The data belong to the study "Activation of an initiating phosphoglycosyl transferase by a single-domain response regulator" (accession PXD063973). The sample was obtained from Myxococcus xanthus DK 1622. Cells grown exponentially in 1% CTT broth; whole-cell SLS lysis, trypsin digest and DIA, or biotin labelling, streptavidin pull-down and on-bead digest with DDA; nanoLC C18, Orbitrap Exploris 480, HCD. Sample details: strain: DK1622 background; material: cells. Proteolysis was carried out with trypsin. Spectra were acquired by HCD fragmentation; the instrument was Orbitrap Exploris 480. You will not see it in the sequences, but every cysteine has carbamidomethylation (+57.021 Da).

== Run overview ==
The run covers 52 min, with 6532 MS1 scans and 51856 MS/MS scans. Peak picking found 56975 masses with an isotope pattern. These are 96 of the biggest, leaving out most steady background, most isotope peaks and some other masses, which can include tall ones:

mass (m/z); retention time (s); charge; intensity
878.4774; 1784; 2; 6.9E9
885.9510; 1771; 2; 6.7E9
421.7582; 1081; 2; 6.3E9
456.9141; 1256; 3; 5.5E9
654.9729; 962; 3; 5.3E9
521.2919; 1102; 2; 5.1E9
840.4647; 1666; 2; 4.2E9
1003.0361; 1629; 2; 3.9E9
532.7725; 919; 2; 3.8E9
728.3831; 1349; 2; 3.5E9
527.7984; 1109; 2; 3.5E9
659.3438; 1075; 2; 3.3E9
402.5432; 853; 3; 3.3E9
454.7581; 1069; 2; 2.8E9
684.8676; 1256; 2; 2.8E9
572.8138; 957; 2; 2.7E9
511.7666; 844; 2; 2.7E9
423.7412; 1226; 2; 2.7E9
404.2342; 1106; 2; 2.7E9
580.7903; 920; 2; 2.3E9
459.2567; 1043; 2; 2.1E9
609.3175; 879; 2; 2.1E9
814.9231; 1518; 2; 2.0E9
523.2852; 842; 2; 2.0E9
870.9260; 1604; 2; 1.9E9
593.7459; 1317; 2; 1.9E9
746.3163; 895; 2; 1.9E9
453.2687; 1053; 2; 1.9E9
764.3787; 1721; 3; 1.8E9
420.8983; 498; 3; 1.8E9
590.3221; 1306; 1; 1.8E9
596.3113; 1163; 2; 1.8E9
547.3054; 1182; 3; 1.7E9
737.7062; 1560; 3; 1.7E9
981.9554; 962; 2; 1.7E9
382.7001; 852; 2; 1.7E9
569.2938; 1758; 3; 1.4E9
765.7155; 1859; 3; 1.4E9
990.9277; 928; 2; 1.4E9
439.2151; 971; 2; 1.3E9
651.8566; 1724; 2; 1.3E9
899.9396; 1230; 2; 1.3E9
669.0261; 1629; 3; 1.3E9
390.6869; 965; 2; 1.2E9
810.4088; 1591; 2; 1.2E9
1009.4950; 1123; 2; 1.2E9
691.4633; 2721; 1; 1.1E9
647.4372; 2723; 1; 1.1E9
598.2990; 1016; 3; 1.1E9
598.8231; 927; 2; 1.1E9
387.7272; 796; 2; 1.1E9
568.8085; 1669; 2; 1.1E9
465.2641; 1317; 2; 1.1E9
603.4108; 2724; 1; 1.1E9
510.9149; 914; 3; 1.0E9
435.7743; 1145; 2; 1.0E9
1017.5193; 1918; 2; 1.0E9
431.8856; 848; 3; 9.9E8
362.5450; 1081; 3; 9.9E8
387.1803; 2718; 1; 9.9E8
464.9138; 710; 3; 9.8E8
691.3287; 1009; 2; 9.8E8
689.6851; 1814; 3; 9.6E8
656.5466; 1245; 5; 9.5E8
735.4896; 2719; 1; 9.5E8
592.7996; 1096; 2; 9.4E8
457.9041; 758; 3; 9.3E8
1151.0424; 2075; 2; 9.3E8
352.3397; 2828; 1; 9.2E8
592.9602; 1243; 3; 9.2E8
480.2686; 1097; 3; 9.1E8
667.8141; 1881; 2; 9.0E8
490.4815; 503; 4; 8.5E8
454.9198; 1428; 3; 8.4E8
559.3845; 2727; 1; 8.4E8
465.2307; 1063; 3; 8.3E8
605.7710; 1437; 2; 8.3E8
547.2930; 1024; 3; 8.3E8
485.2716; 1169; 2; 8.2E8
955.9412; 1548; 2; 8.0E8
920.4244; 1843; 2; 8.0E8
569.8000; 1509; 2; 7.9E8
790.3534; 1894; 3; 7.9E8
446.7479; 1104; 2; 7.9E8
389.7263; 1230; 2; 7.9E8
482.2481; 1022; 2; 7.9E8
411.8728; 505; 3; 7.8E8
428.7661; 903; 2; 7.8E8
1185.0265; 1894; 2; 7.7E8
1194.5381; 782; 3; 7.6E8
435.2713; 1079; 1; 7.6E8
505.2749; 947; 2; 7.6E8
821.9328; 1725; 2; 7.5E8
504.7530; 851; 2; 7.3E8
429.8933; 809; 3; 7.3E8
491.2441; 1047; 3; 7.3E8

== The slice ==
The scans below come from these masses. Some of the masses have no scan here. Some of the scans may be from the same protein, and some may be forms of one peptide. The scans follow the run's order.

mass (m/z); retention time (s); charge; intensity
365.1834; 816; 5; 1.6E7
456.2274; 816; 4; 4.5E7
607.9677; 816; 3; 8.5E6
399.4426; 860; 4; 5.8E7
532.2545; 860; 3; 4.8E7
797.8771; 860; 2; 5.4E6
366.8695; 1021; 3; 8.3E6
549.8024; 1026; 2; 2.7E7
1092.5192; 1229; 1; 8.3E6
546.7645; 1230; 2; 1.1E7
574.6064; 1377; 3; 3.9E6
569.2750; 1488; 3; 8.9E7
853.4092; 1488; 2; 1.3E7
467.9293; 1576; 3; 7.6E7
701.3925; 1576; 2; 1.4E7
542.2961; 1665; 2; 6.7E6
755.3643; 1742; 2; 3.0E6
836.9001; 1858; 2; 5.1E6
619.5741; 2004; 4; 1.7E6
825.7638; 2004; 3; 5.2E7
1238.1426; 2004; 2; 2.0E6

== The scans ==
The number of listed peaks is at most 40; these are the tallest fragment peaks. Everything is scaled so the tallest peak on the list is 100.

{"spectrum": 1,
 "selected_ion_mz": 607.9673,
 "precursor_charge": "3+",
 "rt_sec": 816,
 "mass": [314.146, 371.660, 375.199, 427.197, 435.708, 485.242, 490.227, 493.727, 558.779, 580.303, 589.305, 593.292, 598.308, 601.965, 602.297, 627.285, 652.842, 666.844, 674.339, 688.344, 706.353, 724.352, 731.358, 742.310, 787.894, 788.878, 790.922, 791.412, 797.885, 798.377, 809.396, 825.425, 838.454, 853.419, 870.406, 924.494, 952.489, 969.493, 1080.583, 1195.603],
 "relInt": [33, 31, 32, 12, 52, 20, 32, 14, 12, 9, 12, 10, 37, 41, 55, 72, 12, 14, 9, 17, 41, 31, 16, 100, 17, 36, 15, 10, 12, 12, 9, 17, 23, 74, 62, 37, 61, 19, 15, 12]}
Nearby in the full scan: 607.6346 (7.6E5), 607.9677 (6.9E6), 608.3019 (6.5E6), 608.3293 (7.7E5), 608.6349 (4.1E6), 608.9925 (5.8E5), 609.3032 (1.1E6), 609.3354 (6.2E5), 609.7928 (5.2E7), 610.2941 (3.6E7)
Marked peaks:
- 375.199: y3
- 490.227: y4
- 627.285: y5
- 314.146: y5++
- 742.310: y6
- 371.660: y6++
- 870.406: y7
- 435.708: y7++
- 485.242: y8++
- 558.779: y9++
- 797.885: y13++
- 706.353: b6
- 853.419: b7
- 952.489: b8
- 1080.583: b9
- 1195.603: b10
- 598.308: b10++
- 666.844: b11++
- 724.352: b12++
- 788.878: b13++
- 427.197: y7-NH3++
- 688.344: b6-H2O
- 589.305: b10-H2O++
- 825.425: a7
- 924.494: a8
- 601.965: parent-H2O+++
- 602.297: parent-NH3+++
Candidate sequences:
1. ARFETTFVKDHDEAR (0.99)
From: STAS/SEC14 domain-containing protein (MXAN_7297, Q1CW13)

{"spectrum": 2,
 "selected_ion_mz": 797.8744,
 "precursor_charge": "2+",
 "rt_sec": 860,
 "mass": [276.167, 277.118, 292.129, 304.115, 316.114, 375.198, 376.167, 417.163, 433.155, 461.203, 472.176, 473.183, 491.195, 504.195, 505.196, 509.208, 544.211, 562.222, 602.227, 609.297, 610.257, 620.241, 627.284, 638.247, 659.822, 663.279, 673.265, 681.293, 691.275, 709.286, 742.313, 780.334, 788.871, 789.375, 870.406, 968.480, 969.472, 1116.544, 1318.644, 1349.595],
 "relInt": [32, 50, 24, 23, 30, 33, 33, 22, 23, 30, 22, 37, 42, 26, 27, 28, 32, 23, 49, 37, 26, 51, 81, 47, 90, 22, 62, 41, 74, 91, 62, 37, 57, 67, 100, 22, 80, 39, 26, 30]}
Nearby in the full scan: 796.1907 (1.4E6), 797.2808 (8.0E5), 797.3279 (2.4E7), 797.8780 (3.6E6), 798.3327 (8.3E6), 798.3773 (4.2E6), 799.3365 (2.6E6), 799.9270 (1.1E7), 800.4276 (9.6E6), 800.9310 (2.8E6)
Relative to scan 1, the neutral mass is about 227.15 Da lighter. Shared peaks include scan 1's y3, y5, y6 and y7.
Marked peaks:
- 375.198: y3
- 627.284: y5
- 742.313: y6
- 870.406: y7
- 969.472: y8
- 1116.544: y9
- 609.297: y10++
- 1318.644: y11
- 659.822: y11++
- 277.118: b2
- 968.480: b8
- 1349.595: b11
- 610.257: y5-NH3
- 461.203: b4-H2O
- 788.871: parent-H2O++
- 316.114: internal DEA
- 789.375: parent-H2O++ isotope
Candidate sequences:
1. FETTFVKDHDEAR (0.99)
From: STAS/SEC14 domain-containing protein (MXAN_7297, Q1CW13)

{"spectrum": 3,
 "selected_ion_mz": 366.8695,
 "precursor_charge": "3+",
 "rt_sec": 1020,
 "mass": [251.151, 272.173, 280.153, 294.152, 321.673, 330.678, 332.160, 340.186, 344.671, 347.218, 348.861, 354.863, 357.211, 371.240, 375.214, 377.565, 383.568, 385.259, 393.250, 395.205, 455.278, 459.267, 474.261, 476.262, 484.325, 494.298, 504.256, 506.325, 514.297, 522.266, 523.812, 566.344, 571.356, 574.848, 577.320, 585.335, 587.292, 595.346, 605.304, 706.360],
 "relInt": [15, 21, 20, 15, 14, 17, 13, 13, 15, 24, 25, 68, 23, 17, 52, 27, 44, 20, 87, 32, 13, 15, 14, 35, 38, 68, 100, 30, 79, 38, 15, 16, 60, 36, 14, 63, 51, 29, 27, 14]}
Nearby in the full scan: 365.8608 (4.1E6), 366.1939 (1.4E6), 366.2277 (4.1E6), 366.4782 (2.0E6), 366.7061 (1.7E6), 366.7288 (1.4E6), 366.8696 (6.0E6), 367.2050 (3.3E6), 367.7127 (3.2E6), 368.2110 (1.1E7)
Marked peaks:
- 393.250: y3
- 494.298: y4
- 595.346: y5
- 375.214: b3
- 504.256: b4
- 605.304: b5
- 706.360: b6
- 587.292: b5-H2O
- 294.152: b5-H2O++
- 344.671: b6-H2O++
- 347.218: a3
- 476.262: a4
Candidate sequences:
1. ARFETTFVK (0.99)
From: STAS/SEC14 domain-containing protein (MXAN_7297, Q1CW13)

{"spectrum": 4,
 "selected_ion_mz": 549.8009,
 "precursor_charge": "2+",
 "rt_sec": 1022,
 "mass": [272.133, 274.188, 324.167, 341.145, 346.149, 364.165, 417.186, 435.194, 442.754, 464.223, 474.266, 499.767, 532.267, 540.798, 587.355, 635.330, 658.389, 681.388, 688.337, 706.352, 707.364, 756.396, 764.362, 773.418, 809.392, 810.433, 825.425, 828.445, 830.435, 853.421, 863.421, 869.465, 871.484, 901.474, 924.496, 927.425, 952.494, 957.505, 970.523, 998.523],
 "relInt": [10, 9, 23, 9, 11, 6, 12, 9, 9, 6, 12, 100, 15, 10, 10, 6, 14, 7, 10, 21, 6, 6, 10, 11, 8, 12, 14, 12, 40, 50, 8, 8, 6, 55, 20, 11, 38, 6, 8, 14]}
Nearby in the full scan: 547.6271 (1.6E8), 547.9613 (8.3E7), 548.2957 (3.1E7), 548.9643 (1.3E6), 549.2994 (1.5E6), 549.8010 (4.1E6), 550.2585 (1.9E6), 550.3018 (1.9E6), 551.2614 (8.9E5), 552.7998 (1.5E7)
Marked peaks:
- 474.266: y4
- 587.355: y5
- 658.389: y6
- 773.418: y7
- 830.435: y8
- 901.474: y9
- 998.523: y10
- 499.767: y10++
- 756.396: y7-NH3
- 341.145: internal PAGD
Candidate sequences:
1. VPAGDALAVER with an M+1 precursor (0.90)
From: Methylenetetrahydrofolate--tRNA-(uracil-5-)-methyltransferase TrmFO (trmFO, Q9S449)

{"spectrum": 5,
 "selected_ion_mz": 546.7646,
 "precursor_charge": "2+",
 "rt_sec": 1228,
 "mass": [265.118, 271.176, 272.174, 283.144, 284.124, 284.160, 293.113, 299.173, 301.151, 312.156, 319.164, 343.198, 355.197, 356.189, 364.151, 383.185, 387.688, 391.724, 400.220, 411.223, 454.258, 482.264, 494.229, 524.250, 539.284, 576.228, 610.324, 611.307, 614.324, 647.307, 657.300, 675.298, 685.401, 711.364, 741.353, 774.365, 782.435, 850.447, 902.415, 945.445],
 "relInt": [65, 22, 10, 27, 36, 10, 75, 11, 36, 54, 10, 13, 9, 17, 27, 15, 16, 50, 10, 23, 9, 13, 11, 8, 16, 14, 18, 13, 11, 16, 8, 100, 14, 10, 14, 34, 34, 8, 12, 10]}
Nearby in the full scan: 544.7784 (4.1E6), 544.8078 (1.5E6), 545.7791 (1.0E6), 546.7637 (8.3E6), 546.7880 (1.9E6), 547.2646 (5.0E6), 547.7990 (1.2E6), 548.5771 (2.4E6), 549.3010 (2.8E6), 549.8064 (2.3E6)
Marked peaks:
- 319.164: y3
- 293.113: b2
- 364.151: b3
- 576.228: b5
- 675.298: b6
- 774.365: b7
- 902.415: b8
- 301.151: y3-H2O
- 400.220: y4-H2O
- 711.364: y7-H2O
- 265.118: a2
- 647.307: a6
- 284.124: internal APD
- 299.173: internal VQA
- 312.156: internal PDV
- 411.223: internal PDVV
- 539.284: internal PDVVQ
- 610.324: internal PDVVQA
Candidate sequences:
1. YEAPDVVQAT (0.99)
From: STAS/SEC14 domain-containing protein (MXAN_7297, Q1CW13)

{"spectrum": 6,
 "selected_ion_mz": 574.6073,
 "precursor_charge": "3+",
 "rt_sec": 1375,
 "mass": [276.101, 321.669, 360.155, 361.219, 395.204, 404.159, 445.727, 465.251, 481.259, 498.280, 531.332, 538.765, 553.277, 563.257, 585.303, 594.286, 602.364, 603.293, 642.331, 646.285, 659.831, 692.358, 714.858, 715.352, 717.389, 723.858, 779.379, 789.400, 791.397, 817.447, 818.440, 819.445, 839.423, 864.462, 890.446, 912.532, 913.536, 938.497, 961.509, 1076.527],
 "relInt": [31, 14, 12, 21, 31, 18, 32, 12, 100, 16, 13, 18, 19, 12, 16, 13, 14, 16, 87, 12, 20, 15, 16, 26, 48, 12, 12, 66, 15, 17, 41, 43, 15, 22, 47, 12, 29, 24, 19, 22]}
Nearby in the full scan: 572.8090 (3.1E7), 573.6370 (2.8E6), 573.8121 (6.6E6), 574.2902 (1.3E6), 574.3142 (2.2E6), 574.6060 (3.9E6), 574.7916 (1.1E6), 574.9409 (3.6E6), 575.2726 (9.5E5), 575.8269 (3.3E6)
Marked peaks:
- 361.219: y3
- 498.280: y4
- 642.331: y6
- 321.669: y6++
- 789.400: y7
- 395.204: y7++
- 890.446: y8
- 445.727: y8++
- 1076.527: y9
- 538.765: y9++
- 603.293: y10++
- 659.831: y11++
- 723.858: y12++
- 276.101: b2
- 404.159: b3
- 646.285: b5
- 594.286: y10-H2O++
- 714.858: y12-H2O++
- 715.352: y12-NH3++
- 779.379: y13-NH3++
- 553.277: parent-CH4SO+++
Candidate sequences:
1. M[Oxidation]QQLEWTFGSHSVR (0.99)
From: STAS/SEC14 domain-containing protein (MXAN_7297, Q1CW13)

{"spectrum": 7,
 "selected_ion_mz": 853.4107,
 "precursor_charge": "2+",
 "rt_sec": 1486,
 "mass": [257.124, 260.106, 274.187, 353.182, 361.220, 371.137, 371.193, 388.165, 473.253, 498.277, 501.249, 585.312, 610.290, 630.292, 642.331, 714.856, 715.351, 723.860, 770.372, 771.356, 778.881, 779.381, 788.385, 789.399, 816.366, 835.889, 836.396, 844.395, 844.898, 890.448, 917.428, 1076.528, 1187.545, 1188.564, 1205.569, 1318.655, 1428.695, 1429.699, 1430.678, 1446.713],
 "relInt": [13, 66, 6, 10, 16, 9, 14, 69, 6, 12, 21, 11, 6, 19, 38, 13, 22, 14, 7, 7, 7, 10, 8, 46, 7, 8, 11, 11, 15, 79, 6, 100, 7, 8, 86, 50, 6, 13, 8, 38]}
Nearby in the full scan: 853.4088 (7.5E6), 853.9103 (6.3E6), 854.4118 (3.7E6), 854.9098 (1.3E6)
Relative to scan 6, the neutral mass is about 15.99 Da lighter. The peaks in common include that scan's y3, y4, y6, y7, y8, y9 and y12++. Moved by the same mass: that scan's b2 to 260.106, b3 to 388.165, b5 to 630.292.
Marked peaks:
- 274.187: y2
- 361.220: y3
- 498.277: y4
- 585.312: y5
- 642.331: y6
- 789.399: y7
- 890.448: y8
- 1076.528: y9
- 1205.569: y10
- 1318.655: y11
- 1446.713: y12
- 723.860: y12++
- 260.106: b2
- 388.165: b3
- 501.249: b4
- 630.292: b5
- 816.366: b6
- 917.428: b7
- 1428.695: y12-H2O
- 1429.699: y12-NH3
- 714.856: y12-H2O++
- 715.351: y12-NH3++
- 778.881: y13-H2O++
- 779.381: y13-NH3++
- 371.137: b3-NH3
- 473.253: a4
- 844.898: parent-NH3++
- 257.124: internal QQ
- 353.182: internal QLE-H2O
- 371.193: internal QLE
Candidate sequences:
1. MQQLEWTFGSHSVR (0.99)
From: STAS/SEC14 domain-containing protein (MXAN_7297, Q1CW13)

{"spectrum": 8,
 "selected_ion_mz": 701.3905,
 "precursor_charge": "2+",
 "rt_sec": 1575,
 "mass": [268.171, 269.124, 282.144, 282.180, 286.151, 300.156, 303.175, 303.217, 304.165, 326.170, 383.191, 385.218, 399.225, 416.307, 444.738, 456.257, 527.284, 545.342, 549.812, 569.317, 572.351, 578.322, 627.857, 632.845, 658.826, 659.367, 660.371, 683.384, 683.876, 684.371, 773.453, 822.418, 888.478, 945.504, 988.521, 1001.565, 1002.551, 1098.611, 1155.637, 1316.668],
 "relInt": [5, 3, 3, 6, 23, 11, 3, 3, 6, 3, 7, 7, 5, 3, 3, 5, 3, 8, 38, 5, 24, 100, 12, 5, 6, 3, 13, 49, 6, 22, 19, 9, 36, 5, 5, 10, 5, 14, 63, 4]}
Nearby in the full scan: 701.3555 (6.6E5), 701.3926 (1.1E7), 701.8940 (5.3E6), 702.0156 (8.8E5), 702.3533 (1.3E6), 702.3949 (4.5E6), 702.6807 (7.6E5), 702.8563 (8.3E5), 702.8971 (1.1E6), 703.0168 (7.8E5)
Marked peaks:
- 303.217: y2
- 545.342: y4
- 660.371: y5
- 773.453: y6
- 888.478: y7
- 444.738: y7++
- 1001.565: y8
- 1098.611: y9
- 549.812: y9++
- 1155.637: y10
- 578.322: y10++
- 627.857: y11++
- 304.165: b3
- 569.317: y10-H2O++
- 286.151: b3-H2O
- 326.170: internal PID
- 383.191: internal GPID
Candidate sequences:
1. FVGPIDLDEIKR (0.99)
From: STAS/SEC14 domain-containing protein (MXAN_7297, Q1CW13)

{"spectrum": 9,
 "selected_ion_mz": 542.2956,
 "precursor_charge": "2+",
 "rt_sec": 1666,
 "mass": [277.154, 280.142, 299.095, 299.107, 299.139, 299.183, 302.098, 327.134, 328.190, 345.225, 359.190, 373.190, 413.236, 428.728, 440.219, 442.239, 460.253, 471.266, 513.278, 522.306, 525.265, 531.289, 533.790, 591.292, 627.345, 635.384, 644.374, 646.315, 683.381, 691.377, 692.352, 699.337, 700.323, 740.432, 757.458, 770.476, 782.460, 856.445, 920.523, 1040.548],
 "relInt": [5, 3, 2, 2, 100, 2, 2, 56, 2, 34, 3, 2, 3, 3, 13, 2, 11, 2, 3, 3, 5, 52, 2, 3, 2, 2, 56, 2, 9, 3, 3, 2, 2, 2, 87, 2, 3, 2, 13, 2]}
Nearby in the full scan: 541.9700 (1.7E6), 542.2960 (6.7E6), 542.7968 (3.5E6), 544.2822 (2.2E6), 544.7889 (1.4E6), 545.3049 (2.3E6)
Marked peaks:
- 345.225: y3
- 460.253: y4
- 531.289: y5
- 644.374: y6
- 757.458: y7
- 920.523: y8
- 327.134: b2
- 440.219: b3
- 442.239: y4-H2O
- 513.278: y5-H2O
- 627.345: y6-NH3
- 740.432: y7-NH3
- 299.139: a2
- 277.154: internal YL
Candidate sequences:
1. YYLIADIGR (0.99)
From: STAS/SEC14 domain-containing protein (MXAN_7297, Q1CW13)

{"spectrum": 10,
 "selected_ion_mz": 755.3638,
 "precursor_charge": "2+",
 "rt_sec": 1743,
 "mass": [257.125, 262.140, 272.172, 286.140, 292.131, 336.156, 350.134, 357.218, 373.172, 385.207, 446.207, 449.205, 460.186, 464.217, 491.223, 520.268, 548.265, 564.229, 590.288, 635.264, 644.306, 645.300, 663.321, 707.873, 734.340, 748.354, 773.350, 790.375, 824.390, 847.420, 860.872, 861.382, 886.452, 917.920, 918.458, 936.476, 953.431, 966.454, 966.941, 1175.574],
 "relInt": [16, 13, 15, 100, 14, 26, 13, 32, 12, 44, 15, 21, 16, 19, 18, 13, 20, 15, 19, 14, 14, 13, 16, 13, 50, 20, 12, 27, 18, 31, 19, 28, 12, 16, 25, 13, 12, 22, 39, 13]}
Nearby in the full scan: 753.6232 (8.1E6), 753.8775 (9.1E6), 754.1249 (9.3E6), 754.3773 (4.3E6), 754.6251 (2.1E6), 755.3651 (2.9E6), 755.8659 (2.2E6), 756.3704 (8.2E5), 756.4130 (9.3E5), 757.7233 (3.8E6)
Marked peaks:
- 336.156: y3
- 464.217: y4
- 663.321: y6
- 286.140: b3
- 385.207: b4
- 548.265: b5
- 734.340: b7
- 847.420: b8
- 918.458: b9
- 446.207: y4-H2O
- 350.134: internal YGE
- 449.205: internal VYGE
- 491.223: internal AQQY
Candidate sequences:
1. AVDVYGEIAQQYGP (0.99)
From: STAS/SEC14 domain-containing protein (MXAN_7297, Q1CW13)

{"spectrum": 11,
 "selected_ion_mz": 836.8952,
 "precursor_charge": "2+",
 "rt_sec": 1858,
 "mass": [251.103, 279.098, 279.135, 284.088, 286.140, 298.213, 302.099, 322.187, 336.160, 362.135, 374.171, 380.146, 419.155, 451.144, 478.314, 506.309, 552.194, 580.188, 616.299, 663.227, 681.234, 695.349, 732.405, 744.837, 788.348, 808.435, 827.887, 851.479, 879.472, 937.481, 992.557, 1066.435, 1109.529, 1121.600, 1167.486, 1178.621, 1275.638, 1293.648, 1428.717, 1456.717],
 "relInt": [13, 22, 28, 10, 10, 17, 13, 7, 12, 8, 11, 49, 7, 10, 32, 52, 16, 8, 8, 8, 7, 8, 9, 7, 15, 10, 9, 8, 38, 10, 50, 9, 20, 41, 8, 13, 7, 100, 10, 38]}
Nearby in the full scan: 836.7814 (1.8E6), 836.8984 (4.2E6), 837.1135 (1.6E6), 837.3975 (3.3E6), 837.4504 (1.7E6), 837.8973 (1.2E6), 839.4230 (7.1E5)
Marked peaks:
- 279.135: y2
- 336.160: y3
- 286.140: b3
- 827.887: parent-H2O++
Candidate sequences:
1. AVDVYGEIAQQYGPY (0.30)
2. something unlisted (0.70)
From: STAS/SEC14 domain-containing protein (MXAN_7297, Q1CW13), if the peptide is right

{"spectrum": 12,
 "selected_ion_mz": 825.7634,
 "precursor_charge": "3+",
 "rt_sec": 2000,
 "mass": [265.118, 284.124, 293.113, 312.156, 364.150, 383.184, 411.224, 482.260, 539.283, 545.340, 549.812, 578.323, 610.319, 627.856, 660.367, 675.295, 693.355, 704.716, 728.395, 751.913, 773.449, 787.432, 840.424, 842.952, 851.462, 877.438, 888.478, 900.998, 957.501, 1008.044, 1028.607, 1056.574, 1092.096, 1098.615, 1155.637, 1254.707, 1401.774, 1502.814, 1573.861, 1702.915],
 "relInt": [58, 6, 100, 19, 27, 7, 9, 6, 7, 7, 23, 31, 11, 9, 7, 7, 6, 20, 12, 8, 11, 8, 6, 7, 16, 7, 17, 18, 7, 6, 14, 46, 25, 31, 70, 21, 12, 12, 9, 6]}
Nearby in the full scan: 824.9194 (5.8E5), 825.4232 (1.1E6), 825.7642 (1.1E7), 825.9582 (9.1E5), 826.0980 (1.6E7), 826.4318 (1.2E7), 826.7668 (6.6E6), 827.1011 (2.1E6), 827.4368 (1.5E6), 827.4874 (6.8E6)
Against scan 8, this peptide measures about 1073.50 Da heavier. The peaks in common include that scan's y5, y6, y7, y9, y9++, y10, y10++ and y11++.
Marked peaks:
- 545.340: y4
- 660.367: y5
- 773.449: y6
- 888.478: y7
- 1098.615: y9
- 549.812: y9++
- 1155.637: y10
- 578.323: y10++
- 1254.707: y11
- 627.856: y11++
- 1401.774: y12
- 1502.814: y13
- 751.913: y13++
- 1573.861: y14
- 787.432: y14++
- 851.462: y15++
- 900.998: y16++
- 1008.044: y18++
- 1056.574: y19++
- 704.716: y19+++
- 1092.096: y20++
- 728.395: y20+++
- 293.113: b2
- 364.150: b3
- 675.295: b6
- 842.952: y15-NH3++
- 265.118: a2
- 284.124: internal APD
- 312.156: internal PDV
- 411.224: internal PDVV
- 539.283: internal PDVVQ
- 610.319: internal PDVVQA
Candidate sequences:
1. YEAPDVVQATFVGPIDLDEIKR (0.99)
From: STAS/SEC14 domain-containing protein (MXAN_7297, Q1CW13)

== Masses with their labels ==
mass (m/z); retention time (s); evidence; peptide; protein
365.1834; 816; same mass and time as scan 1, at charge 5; ARFETTFVKDHDEAR; STAS/SEC14 domain-containing protein (Q1CW13)
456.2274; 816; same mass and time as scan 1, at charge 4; ARFETTFVKDHDEAR; STAS/SEC14 domain-containing protein (Q1CW13)
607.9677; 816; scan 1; ARFETTFVKDHDEAR; STAS/SEC14 domain-containing protein (Q1CW13)
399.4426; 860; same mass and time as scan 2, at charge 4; FETTFVKDHDEAR; STAS/SEC14 domain-containing protein (Q1CW13)
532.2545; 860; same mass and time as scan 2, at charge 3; FETTFVKDHDEAR; STAS/SEC14 domain-containing protein (Q1CW13)
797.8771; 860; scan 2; FETTFVKDHDEAR; STAS/SEC14 domain-containing protein (Q1CW13)
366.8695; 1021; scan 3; ARFETTFVK; STAS/SEC14 domain-containing protein (Q1CW13)
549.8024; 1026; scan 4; VPAGDALAVER with an M+1 precursor; trmFO
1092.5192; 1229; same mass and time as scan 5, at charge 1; YEAPDVVQAT; STAS/SEC14 domain-containing protein (Q1CW13)
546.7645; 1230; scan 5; YEAPDVVQAT; STAS/SEC14 domain-containing protein (Q1CW13)
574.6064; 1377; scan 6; M[Oxidation]QQLEWTFGSHSVR; STAS/SEC14 domain-containing protein (Q1CW13)
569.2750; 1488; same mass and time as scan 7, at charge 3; MQQLEWTFGSHSVR; STAS/SEC14 domain-containing protein (Q1CW13)
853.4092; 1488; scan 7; MQQLEWTFGSHSVR; STAS/SEC14 domain-containing protein (Q1CW13)
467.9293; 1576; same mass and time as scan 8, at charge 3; FVGPIDLDEIKR; STAS/SEC14 domain-containing protein (Q1CW13)
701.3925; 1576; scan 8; FVGPIDLDEIKR; STAS/SEC14 domain-containing protein (Q1CW13)
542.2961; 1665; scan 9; YYLIADIGR; STAS/SEC14 domain-containing protein (Q1CW13)
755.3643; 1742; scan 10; AVDVYGEIAQQYGP; STAS/SEC14 domain-containing protein (Q1CW13)
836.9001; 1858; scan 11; AVDVYGEIAQQYGPY (only a guess); STAS/SEC14 domain-containing protein (Q1CW13), if the peptide is right
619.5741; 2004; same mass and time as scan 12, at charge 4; YEAPDVVQATFVGPIDLDEIKR; STAS/SEC14 domain-containing protein (Q1CW13)
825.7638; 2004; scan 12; YEAPDVVQATFVGPIDLDEIKR; STAS/SEC14 domain-containing protein (Q1CW13)
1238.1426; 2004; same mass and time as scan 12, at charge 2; YEAPDVVQATFVGPIDLDEIKR; STAS/SEC14 domain-containing protein (Q1CW13)

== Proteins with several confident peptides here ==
- Scans 1, 2, 3, 5, 6, 7, 8, 9, 10 and 12: 9 peptides of STAS/SEC14 domain-containing protein (MXAN_7297, Q1CW13). These scans cover residues 14-72 and 121-135 of its 150 residues. Scan 11 may belong here too.